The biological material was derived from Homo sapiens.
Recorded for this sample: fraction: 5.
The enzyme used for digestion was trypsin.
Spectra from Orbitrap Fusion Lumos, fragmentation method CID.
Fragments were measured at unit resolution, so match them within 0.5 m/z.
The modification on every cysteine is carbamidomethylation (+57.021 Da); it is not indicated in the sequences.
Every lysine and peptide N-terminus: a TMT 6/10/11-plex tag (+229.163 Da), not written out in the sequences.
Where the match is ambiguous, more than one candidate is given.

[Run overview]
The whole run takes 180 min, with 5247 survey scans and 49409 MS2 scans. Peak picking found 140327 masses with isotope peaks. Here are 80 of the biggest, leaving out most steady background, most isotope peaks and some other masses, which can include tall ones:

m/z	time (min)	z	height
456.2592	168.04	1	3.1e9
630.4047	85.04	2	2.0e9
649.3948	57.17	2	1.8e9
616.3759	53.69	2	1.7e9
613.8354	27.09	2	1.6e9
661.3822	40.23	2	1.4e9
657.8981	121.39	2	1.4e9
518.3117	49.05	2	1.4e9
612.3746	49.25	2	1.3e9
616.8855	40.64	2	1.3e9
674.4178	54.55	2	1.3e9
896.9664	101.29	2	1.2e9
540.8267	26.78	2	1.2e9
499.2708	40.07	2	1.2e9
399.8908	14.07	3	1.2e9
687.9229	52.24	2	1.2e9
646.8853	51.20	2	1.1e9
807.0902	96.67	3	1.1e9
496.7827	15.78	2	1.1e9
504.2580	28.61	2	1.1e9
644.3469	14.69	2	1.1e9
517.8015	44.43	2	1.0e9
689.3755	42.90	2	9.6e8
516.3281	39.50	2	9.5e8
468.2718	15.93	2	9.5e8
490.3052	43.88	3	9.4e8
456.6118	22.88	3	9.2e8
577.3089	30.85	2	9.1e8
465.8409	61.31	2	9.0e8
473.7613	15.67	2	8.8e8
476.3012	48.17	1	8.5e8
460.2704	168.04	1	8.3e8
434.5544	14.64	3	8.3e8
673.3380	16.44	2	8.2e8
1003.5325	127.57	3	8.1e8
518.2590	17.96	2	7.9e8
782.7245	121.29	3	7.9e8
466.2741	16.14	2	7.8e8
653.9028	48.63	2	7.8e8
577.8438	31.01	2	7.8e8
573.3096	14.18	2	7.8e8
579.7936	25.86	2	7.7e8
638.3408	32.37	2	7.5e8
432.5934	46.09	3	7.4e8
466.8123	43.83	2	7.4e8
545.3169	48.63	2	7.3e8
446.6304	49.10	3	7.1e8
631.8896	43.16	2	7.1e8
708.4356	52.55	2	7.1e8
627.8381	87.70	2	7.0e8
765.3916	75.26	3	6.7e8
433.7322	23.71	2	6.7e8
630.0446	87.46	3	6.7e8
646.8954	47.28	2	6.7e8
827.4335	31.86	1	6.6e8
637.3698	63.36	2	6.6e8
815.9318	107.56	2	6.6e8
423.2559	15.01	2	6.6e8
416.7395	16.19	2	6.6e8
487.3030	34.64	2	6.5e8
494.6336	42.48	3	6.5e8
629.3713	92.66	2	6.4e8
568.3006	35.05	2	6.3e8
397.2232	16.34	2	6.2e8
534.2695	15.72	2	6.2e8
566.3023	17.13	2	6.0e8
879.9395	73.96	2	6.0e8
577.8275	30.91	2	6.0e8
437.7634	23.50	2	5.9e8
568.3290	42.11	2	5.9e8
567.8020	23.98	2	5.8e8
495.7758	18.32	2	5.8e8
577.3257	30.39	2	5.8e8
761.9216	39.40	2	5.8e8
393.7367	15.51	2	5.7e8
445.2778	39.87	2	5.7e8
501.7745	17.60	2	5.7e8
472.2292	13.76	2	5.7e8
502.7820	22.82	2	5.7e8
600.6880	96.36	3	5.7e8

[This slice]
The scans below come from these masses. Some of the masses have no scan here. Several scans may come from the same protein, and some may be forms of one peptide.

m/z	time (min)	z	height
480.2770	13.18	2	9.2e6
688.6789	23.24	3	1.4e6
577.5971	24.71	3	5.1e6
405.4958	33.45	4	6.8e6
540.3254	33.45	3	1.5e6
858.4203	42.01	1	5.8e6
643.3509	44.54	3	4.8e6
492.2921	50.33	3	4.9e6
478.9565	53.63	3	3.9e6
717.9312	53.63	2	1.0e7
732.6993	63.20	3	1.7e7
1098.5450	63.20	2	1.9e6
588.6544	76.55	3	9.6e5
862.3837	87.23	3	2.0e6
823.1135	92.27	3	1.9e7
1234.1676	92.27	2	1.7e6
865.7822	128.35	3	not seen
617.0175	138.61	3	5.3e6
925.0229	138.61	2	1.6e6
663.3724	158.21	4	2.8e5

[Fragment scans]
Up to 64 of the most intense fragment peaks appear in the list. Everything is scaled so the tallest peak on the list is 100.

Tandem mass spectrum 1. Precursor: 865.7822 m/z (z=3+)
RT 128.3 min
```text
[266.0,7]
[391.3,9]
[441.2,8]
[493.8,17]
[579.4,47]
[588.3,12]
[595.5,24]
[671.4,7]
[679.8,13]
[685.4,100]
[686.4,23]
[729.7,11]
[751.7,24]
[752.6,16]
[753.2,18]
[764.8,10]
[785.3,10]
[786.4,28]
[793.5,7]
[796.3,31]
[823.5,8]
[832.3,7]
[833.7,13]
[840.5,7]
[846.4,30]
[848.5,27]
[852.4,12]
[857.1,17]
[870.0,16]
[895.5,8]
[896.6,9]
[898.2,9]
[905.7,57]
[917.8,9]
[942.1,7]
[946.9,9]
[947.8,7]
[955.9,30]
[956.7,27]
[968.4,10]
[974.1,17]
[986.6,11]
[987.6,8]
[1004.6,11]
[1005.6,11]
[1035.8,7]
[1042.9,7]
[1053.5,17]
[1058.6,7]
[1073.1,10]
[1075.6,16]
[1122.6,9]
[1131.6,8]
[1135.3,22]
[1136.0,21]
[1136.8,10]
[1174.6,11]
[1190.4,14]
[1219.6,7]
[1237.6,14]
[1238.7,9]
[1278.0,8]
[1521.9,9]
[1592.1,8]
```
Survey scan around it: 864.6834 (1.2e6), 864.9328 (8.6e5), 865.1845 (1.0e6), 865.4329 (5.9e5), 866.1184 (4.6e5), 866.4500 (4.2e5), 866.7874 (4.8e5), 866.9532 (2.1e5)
Peak annotations: {"579.4": "b3", "588.3": "y3", "679.8": "y11(2+)", "685.4": "y4", "686.4": "y4 iso1", "786.4": "y5", "796.3": "b13(2+)", "840.5": "y6-NH3", "846.4": "b6", "870.0": "b14(2+)", "896.6": "b15-H2O(2+)", "905.7": "b15(2+)", "946.9": "b16-H2O(2+)", "955.9": "b16(2+)", "1004.6": "y7 or b17(2+)", "1058.6": "y8-NH3", "1075.6": "y8", "1122.6": "b8", "1174.6": "y9", "1219.6": "b9-H2O", "1237.6": "b9", "1238.7": "b9 iso1"}
Assignment: DFSPGLFEDPSVAFATPDPK
Estimated confidence: 0.99
Protein: Retinoic acid-induced protein 1 (RAI1, Q7Z5J4)

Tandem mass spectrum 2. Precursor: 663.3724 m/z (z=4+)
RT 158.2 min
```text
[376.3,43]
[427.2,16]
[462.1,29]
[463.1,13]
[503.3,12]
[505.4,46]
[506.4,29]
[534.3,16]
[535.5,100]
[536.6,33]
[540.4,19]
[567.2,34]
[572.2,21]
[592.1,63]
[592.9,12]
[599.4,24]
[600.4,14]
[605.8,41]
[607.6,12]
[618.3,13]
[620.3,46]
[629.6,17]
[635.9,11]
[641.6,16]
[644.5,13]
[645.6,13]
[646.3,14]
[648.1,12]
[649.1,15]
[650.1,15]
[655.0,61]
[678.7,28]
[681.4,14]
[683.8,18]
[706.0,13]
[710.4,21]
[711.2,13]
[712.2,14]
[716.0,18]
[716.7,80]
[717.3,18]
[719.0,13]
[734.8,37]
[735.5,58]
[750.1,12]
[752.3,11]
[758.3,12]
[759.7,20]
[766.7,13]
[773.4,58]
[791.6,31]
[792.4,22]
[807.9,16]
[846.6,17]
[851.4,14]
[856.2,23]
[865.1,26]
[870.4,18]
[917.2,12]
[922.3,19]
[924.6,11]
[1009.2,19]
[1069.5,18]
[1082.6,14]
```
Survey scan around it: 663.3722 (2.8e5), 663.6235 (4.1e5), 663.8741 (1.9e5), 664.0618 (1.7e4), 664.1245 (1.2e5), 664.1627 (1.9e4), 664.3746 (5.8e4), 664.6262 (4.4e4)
Peak annotations: {"376.3": "y1", "505.4": "y2", "618.3": "y3", "620.3": "b3-H2O or b9(2+)", "734.8": "y12(2+)", "791.6": "y13(2+)", "846.6": "y5", "865.1": "y14(2+)", "922.3": "b6", "1069.5": "b7"}
Assignment: M[Oxidation]NFANVFIGANPLAVDLLEK
Estimated confidence: 0.90
Protein: Mitogen-activated protein kinase 14 (MAPK14, Q16539)

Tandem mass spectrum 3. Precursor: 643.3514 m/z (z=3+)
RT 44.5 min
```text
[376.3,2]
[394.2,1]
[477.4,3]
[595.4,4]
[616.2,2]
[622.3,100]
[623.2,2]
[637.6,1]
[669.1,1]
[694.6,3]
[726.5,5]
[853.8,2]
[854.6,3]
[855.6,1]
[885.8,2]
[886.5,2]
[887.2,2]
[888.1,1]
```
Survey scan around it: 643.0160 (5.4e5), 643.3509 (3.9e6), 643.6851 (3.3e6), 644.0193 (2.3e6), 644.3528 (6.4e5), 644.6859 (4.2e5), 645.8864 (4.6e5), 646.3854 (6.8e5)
Peak annotations: {"477.4": "y2", "595.4": "b6(2+)", "726.5": "b8(2+)"}
Assignment: AKESWEM[Oxidation]DTK
Estimated confidence: 0.90
Protein: Peptidyl-prolyl cis-trans isomerase FKBP5 (FKBP5, Q13451)

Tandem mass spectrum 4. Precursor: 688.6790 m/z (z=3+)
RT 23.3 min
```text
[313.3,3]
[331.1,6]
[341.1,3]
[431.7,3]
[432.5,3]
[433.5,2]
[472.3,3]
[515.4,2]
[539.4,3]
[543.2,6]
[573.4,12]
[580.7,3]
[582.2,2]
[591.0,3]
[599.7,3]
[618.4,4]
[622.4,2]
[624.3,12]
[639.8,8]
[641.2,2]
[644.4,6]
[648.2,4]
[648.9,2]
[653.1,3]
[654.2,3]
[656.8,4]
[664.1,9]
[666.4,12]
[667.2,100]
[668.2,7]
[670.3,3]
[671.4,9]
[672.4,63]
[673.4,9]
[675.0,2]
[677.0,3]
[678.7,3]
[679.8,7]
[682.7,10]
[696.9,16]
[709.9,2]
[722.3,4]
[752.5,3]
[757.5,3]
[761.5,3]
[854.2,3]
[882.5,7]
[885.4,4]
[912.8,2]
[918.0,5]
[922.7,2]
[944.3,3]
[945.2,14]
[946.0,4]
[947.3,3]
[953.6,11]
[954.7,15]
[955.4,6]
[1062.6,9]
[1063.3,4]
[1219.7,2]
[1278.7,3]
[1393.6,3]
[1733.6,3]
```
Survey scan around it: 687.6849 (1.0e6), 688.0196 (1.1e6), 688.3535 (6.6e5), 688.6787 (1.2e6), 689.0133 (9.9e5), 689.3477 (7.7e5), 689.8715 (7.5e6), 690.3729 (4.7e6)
Peak annotations: {"331.1": "y2", "472.3": "b3", "543.2": "b4", "599.7": "y11(2+)", "639.8": "y12-NH3(2+) or y12-H2O(2+)", "671.4": "y5", "672.4": "b5", "673.4": "b5 iso1", "682.7": "precursor-H2O(3+)", "696.9": "y13(2+)", "761.5": "y14(2+)", "882.5": "y17(2+)", "885.4": "y7-NH3", "945.2": "b17(2+)", "955.4": "y8-H2O", "1393.6": "b13", "1733.6": "b16"}
Assignment: AGNAEPPPAGAACPQDRR
Estimated confidence: 0.99
Protein: Pseudouridylate synthase 1 homolog (PUS1, Q9Y606)

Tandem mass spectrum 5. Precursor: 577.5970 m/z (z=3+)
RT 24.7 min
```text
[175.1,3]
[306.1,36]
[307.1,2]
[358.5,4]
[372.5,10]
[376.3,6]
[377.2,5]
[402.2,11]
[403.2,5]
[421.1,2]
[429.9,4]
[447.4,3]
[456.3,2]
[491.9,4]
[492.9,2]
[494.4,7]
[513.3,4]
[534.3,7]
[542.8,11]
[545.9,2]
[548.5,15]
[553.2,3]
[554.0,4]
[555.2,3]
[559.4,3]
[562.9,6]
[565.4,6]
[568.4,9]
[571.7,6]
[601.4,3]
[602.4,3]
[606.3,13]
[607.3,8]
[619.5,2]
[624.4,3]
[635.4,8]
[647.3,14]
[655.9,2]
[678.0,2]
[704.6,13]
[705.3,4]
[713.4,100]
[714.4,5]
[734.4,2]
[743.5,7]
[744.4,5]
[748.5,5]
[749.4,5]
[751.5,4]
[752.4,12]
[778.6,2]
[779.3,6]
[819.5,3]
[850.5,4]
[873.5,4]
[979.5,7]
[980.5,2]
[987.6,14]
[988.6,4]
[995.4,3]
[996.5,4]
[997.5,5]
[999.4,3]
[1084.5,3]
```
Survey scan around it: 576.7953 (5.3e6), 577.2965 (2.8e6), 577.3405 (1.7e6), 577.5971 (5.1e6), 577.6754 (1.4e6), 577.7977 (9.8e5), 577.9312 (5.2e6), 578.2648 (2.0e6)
Peak annotations: {"175.1": "y1", "306.1": "y2", "372.5": "y6(2+)", "429.9": "y7(2+)", "534.3": "b3", "542.8": "y9(2+)", "562.9": "b8(2+)", "647.3": "b4", "655.9": "b10(2+)", "704.6": "b11-H2O(2+)", "713.4": "b11(2+)", "873.5": "b6", "987.6": "b7 or y8", "1084.5": "y9"}
Assignment: SGCIPENHGEDMR
Estimated confidence: 0.99
Protein: Pseudouridylate synthase 1 homolog (PUS1, Q9Y606)

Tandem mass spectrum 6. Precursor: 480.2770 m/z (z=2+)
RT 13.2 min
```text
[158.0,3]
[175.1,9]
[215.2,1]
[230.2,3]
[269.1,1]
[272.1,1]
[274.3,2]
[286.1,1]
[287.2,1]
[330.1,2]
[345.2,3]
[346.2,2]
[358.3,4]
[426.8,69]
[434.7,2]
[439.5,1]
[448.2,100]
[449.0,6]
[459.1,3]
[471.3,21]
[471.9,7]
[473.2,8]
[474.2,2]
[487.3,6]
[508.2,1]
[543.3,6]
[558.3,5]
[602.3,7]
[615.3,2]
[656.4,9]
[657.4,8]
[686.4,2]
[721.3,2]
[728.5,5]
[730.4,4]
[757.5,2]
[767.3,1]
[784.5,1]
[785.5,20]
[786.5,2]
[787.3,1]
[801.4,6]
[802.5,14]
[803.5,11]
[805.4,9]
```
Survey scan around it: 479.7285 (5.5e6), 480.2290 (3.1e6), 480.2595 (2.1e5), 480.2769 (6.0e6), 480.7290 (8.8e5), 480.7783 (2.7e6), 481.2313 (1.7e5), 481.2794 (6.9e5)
Peak annotations: {"158.0": "y1-NH3", "175.1": "y1", "358.3": "b1", "471.3": "precursor-H2O(2+)", "473.2": "y5", "474.2": "y5 iso1", "487.3": "b2", "558.3": "b3", "602.3": "y6", "728.5": "b5", "757.5": "a6", "785.5": "b6", "786.5": "b6 iso1"}
Assignment: QEAVAGR
Estimated confidence: 0.99
Protein: TNF receptor-associated factor 2 (TRAF2, Q12933)

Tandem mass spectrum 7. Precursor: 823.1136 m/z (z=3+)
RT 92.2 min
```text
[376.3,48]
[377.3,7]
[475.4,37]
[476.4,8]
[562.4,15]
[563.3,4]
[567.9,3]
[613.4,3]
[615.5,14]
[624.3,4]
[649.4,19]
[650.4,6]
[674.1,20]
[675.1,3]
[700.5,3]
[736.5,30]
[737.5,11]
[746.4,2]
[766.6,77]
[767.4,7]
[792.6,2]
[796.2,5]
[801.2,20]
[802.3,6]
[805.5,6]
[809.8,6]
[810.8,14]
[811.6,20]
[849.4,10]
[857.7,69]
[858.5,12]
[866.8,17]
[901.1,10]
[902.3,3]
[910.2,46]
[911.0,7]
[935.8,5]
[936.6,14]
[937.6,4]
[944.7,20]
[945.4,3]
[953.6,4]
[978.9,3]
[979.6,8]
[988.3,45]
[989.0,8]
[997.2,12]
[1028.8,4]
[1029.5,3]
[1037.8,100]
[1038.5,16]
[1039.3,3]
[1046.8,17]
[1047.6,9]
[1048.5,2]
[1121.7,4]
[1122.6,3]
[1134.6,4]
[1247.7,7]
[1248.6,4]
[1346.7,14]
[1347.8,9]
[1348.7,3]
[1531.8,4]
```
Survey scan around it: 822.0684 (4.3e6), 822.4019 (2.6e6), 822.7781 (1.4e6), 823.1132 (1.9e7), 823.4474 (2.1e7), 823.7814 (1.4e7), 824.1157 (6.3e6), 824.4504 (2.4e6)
Peak annotations: {"376.3": "y1", "377.3": "y1 iso1", "475.4": "y2", "476.4": "y2 iso1", "562.4": "y3", "563.3": "y3 iso1", "567.9": "b10(2+)", "615.5": "b11-H2O(2+)", "624.3": "b11(2+)", "649.4": "y4", "650.4": "y4 iso1", "674.1": "b12(2+)", "736.5": "y5", "737.5": "y5 iso1", "766.6": "b14(2+)", "801.2": "b15-H2O(2+)", "857.7": "b16-H2O(2+)", "866.8": "b16(2+)", "901.1": "b17-H2O(2+)", "910.2": "b17(2+)", "936.6": "y7", "937.6": "y7 iso1", "944.7": "b18-H2O(2+)", "953.6": "b18(2+)", "988.3": "b19-H2O(2+)", "997.2": "b19(2+)", "1029.5": "b9-H2O", "1037.8": "b20-H2O(2+)", "1046.8": "b20(2+)", "1121.7": "y9", "1122.6": "y9 iso1", "1134.6": "b10", "1247.7": "b11", "1248.6": "b11 iso1", "1346.7": "b12", "1347.8": "b12 iso1", "1531.8": "b14"}
Assignment: ALSSSADDASLVNASISSSVK
Estimated confidence: 0.99
Protein: Anillin (ANLN, Q9NQW6)

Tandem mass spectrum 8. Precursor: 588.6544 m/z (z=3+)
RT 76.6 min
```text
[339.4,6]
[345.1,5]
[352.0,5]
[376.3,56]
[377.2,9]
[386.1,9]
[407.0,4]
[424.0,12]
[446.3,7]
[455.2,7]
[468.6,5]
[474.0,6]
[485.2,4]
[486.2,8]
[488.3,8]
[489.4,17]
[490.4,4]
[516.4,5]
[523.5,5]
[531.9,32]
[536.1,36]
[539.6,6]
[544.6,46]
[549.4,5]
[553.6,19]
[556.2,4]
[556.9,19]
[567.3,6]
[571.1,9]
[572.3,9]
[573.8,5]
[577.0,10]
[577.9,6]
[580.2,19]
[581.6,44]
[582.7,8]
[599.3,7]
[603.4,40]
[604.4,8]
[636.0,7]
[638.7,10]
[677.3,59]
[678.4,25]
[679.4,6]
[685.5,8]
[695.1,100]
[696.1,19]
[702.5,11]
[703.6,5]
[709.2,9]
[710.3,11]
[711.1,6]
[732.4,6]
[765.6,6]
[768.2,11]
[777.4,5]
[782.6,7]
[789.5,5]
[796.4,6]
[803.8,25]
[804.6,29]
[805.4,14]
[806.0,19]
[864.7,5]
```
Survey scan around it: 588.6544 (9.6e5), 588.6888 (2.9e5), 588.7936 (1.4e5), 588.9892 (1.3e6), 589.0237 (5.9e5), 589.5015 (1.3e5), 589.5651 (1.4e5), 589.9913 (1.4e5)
Peak annotations: {"376.3": "y1", "377.2": "y1 iso1", "489.4": "y2", "490.4": "y2 iso1", "531.9": "b7(2+)", "544.6": "y7(2+)", "581.6": "b8(2+)", "603.4": "y3", "604.4": "y3 iso1", "638.7": "b9(2+)", "677.3": "b4", "678.4": "b4 iso1", "685.5": "y4-NH3", "695.1": "b10(2+)", "702.5": "y4", "703.6": "y4 iso1", "710.3": "y10(2+)"}
Assignment: N[Deamidated]NAFPCQVNIK
Estimated confidence: 0.75
Other candidates: NN[Deamidated]AFPCQVNIK - 0.20
Too few site-determining ions to place the modification firmly.
Protein: Anillin (ANLN, Q9NQW6)

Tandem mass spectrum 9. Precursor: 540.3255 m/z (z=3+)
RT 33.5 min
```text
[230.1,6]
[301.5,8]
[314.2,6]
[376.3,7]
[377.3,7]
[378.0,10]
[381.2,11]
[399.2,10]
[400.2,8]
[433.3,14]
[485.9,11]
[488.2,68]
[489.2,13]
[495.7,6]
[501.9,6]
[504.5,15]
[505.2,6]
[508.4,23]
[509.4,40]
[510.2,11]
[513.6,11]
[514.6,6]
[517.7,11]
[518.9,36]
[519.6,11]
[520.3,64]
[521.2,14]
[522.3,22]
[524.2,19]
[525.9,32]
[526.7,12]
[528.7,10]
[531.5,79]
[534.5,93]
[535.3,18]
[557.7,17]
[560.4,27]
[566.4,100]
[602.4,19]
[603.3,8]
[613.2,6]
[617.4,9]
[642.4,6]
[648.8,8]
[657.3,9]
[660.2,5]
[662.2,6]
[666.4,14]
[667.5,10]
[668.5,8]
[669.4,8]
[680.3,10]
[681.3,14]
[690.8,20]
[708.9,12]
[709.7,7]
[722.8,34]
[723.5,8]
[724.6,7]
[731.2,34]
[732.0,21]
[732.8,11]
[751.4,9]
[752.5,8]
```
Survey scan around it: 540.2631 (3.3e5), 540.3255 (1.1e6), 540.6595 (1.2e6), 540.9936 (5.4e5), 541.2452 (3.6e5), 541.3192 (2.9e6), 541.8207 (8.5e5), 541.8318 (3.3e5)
Peak annotations: {"488.2": "y4", "489.2": "y4 iso1", "534.5": "precursor-H2O(3+)", "566.4": "b6(2+)", "602.4": "b3", "617.4": "y9(2+)", "642.4": "y6-H2O", "660.2": "y6", "666.4": "b8(2+)", "722.8": "b9(2+)"}
Assignment: RTDKGDLSLR
Estimated confidence: 0.99
Protein: Tumor-associated calcium signal transducer 2 (TACSTD2, P09758)

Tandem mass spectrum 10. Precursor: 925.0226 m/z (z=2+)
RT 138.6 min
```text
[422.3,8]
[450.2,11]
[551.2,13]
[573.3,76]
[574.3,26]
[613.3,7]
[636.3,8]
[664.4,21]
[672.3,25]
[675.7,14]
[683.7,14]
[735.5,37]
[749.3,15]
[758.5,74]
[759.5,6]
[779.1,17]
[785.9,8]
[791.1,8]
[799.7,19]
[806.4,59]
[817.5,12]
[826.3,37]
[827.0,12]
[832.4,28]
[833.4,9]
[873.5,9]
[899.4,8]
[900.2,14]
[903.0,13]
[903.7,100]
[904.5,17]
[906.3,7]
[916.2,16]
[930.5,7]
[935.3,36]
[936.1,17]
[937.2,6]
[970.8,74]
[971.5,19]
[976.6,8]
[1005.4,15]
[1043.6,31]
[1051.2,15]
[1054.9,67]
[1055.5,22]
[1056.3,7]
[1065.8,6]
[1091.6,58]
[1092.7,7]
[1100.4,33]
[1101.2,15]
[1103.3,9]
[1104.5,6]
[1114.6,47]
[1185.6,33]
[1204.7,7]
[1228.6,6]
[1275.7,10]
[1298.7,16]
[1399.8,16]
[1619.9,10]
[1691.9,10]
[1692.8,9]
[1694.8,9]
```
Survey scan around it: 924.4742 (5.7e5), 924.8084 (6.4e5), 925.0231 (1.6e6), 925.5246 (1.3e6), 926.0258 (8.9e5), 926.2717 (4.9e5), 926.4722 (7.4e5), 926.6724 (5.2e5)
Peak annotations: {"422.3": "a2", "450.2": "b2", "551.2": "b3", "574.3": "y5", "636.3": "a4", "664.4": "b4", "735.5": "b5", "758.5": "y7", "759.5": "y7 iso1", "806.4": "b6", "873.5": "y8", "916.2": "precursor-H2O(2+)", "930.5": "y9", "976.6": "b8", "1043.6": "y10", "1091.6": "b9", "1092.7": "b9 iso1", "1114.6": "y11", "1185.6": "y12", "1204.7": "b10", "1275.7": "b11", "1298.7": "y13", "1399.8": "y14"}
Assignment: GYTLAALGDLAQTLGR
Estimated confidence: 0.99
Protein: Zinc finger HIT domain-containing protein 2 (ZNHIT2, Q9UHR6)

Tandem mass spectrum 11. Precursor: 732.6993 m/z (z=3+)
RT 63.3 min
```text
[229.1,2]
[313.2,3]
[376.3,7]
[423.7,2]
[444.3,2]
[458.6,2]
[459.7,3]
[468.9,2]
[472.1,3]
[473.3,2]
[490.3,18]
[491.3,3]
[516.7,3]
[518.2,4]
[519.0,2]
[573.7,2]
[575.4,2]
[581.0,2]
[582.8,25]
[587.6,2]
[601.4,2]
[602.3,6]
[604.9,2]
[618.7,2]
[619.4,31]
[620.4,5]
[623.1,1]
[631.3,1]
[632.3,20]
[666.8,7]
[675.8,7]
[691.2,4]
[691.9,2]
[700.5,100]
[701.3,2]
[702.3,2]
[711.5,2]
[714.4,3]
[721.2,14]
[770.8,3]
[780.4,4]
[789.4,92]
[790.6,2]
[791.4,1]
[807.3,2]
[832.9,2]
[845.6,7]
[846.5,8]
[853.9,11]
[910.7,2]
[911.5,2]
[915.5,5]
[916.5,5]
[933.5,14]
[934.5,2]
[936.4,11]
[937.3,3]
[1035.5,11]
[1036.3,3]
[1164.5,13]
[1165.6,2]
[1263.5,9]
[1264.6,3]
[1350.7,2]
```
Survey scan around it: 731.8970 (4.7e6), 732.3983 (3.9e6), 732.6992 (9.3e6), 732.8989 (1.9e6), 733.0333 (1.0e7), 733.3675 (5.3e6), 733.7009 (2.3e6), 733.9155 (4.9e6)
Peak annotations: {"376.3": "y1", "423.7": "y5(2+)", "490.3": "y2", "491.3": "y2 iso1", "516.7": "y7(2+)", "518.2": "b7(2+)", "573.7": "b8-H2O(2+)", "582.8": "b8(2+)", "601.4": "y3-H2O", "602.3": "y3-NH3", "619.4": "y3", "620.4": "y3 iso1", "632.3": "b9(2+)", "666.8": "b10-H2O(2+)", "675.8": "b10(2+)", "714.4": "y4-H2O", "780.4": "b12-H2O(2+)", "789.4": "b12(2+) or b5-H2O", "807.3": "b5", "846.5": "y5", "853.9": "b13(2+)", "915.5": "y6-H2O", "916.5": "y6-NH3", "933.5": "y6", "934.5": "y6 iso1", "936.4": "b6", "937.3": "b6 iso1", "1035.5": "b7", "1164.5": "b8", "1165.6": "b8 iso1", "1263.5": "b9", "1264.6": "b9 iso1", "1350.7": "b10"}
Assignment: CSDNTEVEVSNLENK
Estimated confidence: 0.99
Protein: Anillin (ANLN, Q9NQW6)

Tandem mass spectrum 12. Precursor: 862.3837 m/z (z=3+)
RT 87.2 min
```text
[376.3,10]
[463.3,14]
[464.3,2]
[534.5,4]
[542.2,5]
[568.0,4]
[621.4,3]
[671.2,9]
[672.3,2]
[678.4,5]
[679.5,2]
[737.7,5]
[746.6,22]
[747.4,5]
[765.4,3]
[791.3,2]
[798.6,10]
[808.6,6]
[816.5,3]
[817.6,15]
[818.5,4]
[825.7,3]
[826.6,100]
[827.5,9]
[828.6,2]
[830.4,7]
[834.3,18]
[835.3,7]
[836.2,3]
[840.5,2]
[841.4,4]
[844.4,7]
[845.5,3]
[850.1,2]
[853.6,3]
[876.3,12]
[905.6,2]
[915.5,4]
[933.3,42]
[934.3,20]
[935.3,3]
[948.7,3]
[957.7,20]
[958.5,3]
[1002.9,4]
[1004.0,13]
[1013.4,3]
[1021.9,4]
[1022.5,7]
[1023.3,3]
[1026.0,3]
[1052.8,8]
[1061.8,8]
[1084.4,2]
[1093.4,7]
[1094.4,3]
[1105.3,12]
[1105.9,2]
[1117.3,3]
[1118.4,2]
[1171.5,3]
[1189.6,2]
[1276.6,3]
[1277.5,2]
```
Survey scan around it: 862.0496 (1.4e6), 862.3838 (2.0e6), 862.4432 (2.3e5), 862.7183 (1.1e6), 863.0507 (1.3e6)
Peak annotations: none
Assignment: none found

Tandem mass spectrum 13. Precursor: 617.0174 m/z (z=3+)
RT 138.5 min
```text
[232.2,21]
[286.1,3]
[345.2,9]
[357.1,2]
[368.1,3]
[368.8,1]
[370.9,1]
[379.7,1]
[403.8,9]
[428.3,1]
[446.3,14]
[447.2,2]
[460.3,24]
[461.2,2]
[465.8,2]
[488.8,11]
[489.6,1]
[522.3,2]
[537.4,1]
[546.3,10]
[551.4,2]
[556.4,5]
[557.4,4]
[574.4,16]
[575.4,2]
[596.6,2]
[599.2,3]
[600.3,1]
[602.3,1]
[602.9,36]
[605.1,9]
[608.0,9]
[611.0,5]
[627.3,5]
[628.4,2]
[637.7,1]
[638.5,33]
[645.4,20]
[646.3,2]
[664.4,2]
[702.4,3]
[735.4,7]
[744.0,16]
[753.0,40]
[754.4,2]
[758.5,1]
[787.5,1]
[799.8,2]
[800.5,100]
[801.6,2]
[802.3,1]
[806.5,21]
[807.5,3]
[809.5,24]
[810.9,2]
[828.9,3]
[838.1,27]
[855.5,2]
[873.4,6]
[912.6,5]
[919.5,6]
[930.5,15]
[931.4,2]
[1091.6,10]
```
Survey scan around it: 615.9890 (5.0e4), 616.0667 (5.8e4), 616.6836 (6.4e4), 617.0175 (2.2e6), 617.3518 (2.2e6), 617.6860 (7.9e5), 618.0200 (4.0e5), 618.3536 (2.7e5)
The same neutral mass as scan 10, in a different charge state and at about the same time. Recurring here: scan 10's b3, b4, b5, b6, b9, y5, y8 and y9.
Peak annotations: {"232.2": "y2", "345.2": "y3", "403.8": "b6(2+)", "446.3": "y4", "447.2": "y4 iso1", "460.3": "b7(2+)", "488.8": "b8(2+)", "546.3": "b9(2+)", "551.4": "b3", "556.4": "y5-H2O", "574.4": "y5", "575.4": "y5 iso1", "602.9": "b10(2+)", "611.0": "precursor-H2O(3+)", "627.3": "y6-H2O", "628.4": "y6-H2O iso1", "638.5": "b11(2+)", "645.4": "y6", "646.3": "y6 iso1", "664.4": "b4", "702.4": "b12(2+)", "735.4": "b5", "744.0": "b13-H2O(2+)", "753.0": "b13(2+)", "800.5": "b14-H2O(2+)", "806.5": "b6", "807.5": "b6 iso1", "809.5": "b14(2+)", "828.9": "b15-H2O(2+)", "838.1": "b15(2+)", "873.4": "y8", "912.6": "y9-H2O", "919.5": "b7", "930.5": "y9", "931.4": "y9 iso1", "1091.6": "b9"}
Assignment: GYTLAALGDLAQTLGR
Estimated confidence: 0.99
Protein: Zinc finger HIT domain-containing protein 2 (ZNHIT2, Q9UHR6)

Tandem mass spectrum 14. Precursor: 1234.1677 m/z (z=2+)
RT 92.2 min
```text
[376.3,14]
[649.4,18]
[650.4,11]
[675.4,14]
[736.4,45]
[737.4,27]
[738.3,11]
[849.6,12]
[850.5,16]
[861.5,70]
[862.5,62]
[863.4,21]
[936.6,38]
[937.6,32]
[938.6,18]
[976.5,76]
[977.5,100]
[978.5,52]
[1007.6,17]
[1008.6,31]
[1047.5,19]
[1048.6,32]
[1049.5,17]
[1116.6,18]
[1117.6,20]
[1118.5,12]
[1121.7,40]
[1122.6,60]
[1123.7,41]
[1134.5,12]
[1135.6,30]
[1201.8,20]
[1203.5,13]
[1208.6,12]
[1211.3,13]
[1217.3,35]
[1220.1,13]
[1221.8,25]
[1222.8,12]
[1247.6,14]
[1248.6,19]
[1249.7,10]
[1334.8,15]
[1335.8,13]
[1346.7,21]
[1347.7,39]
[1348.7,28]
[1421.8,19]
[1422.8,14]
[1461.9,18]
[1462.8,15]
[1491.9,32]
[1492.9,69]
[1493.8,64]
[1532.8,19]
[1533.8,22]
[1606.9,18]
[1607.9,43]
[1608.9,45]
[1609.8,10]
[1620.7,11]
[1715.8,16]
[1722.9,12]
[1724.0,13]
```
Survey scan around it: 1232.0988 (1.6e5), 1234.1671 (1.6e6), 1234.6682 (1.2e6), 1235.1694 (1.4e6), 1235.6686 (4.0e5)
The same neutral mass as scan 7, in a different charge state and at about the same time. The peaks in common include that scan's b10, b11, b12, y1, y4, y5, y7 and y9.
Peak annotations: {"376.3": "y1", "649.4": "y4", "675.4": "b5", "736.4": "y5", "737.4": "y5 iso1", "849.6": "y6", "861.5": "b7", "936.6": "y7", "976.5": "b8", "1007.6": "y8", "1047.5": "b9", "1116.6": "b10-H2O", "1121.7": "y9", "1134.5": "b10", "1247.6": "b11", "1346.7": "b12", "1491.9": "y13", "1606.9": "y14"}
Assignment: ALSSSADDASLVNASISSSVK
Estimated confidence: 0.99
Protein: Anillin (ANLN, Q9NQW6)

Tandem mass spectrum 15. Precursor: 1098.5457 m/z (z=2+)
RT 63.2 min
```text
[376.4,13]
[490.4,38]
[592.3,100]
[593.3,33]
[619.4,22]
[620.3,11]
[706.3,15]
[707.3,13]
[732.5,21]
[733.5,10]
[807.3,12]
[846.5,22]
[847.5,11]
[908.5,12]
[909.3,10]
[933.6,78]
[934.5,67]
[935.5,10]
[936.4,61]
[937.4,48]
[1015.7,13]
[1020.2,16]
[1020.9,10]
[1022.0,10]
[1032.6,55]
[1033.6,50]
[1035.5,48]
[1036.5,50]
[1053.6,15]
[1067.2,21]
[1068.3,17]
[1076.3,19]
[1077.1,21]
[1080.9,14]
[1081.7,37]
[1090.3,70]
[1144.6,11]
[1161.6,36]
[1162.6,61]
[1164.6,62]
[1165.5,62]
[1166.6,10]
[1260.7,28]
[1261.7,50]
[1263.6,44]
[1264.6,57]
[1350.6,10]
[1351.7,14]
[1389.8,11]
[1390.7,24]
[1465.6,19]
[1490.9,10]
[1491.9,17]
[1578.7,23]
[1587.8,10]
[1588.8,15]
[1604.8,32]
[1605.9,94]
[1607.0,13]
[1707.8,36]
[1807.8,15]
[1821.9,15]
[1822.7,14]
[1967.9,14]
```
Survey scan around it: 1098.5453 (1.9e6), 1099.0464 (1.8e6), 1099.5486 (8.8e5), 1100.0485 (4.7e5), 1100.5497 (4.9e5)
Same neutral mass as scan 11, at another charge and at about the same time. Shared peaks include that scan's b8, b9, b10, y1, y2, y3, y5 and y6.
Peak annotations: {"376.4": "y1", "490.4": "y2", "592.3": "b3", "593.3": "b3 iso1", "619.4": "y3", "620.3": "y3 iso1", "706.3": "b4", "732.5": "y4", "733.5": "y4 iso1", "807.3": "b5", "846.5": "y5", "847.5": "y5 iso1", "933.6": "y6", "936.4": "b6", "1032.6": "y7", "1035.5": "b7", "1144.6": "y8-NH3", "1161.6": "y8", "1164.6": "b8", "1260.7": "y9", "1263.6": "b9", "1350.6": "b10", "1389.8": "y10", "1490.9": "y11", "1587.8": "y12-NH3", "1604.8": "y12"}
Assignment: CSDNTEVEVSNLENK
Estimated confidence: 0.99
Protein: Anillin (ANLN, Q9NQW6)

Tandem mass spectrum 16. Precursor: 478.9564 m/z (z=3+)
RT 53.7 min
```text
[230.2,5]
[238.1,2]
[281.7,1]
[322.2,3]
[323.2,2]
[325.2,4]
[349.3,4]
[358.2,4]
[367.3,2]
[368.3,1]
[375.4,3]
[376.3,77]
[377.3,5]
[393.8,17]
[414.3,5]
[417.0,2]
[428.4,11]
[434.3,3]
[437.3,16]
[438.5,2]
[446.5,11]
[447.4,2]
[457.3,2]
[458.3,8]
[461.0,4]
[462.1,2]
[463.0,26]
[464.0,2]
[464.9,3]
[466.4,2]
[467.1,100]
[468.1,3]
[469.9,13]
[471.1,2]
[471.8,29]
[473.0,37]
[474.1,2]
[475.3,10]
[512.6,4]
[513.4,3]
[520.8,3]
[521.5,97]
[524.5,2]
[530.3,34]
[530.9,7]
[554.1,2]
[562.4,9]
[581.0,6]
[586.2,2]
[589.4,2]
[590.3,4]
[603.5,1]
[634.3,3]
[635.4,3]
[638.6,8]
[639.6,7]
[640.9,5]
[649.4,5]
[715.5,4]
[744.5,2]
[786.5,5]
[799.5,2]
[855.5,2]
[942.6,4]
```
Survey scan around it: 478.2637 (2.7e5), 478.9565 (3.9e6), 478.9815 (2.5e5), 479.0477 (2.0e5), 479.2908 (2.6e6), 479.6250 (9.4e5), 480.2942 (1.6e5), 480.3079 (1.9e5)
Peak annotations: {"325.2": "y4(2+)", "376.3": "y1", "377.3": "y1 iso1", "393.8": "b6(2+)", "428.4": "b7-H2O(2+)", "437.3": "b7(2+)", "457.3": "y2-H2O", "458.3": "y2-NH3", "471.8": "b8-H2O(2+)", "473.0": "precursor-H2O(3+)", "475.3": "y2", "521.5": "b9-H2O(2+)", "530.3": "b9(2+)", "562.4": "y3", "649.4": "y4", "715.5": "b5", "786.5": "b6", "855.5": "b7-H2O", "942.6": "b8-H2O"}
Assignment: LEATAASSVK
Estimated confidence: 0.99
Protein: Anillin (ANLN, Q9NQW6)

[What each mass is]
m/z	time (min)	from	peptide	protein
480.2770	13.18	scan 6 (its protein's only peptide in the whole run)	QEAVAGR	TRAF2 (rests on one peptide)
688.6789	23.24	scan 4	AGNAEPPPAGAACPQDRR	PUS1
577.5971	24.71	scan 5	SGCIPENHGEDMR	PUS1
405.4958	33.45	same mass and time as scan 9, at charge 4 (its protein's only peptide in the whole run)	RTDKGDLSLR	TACSTD2 (rests on one peptide)
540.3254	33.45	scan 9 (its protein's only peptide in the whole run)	RTDKGDLSLR	TACSTD2 (rests on one peptide)
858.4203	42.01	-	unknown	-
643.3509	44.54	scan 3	AKESWEM[Oxidation]DTK	FKBP5
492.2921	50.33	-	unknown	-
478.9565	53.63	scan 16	LEATAASSVK	ANLN
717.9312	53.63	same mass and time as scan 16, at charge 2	LEATAASSVK	ANLN
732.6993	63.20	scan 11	CSDNTEVEVSNLENK	ANLN
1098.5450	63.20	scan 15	CSDNTEVEVSNLENK	ANLN
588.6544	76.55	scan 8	N[Deamidated]NAFPCQVNIK (site uncertain)	ANLN
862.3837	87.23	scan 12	unknown	-
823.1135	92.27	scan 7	ALSSSADDASLVNASISSSVK	ANLN
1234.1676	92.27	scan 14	ALSSSADDASLVNASISSSVK	ANLN
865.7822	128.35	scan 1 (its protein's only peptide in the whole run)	DFSPGLFEDPSVAFATPDPK	RAI1 (rests on one peptide)
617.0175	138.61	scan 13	GYTLAALGDLAQTLGR	ZNHIT2
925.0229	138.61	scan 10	GYTLAALGDLAQTLGR	ZNHIT2
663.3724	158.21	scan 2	M[Oxidation]NFANVFIGANPLAVDLLEK	MAPK14

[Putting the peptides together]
- Scans 4 and 5: 2 peptides of Pseudouridylate synthase 1 homolog (PUS1, Q9Y606). These scans cover residues 30-47 and 123-135 of its 427 residues.
- Scans 7, 8, 11, 14, 15 and 16: 4 peptides of Anillin (ANLN, Q9NQW6). These scans cover residues 71-85, 134-143, 272-292 and 707-717 of its 1124 residues.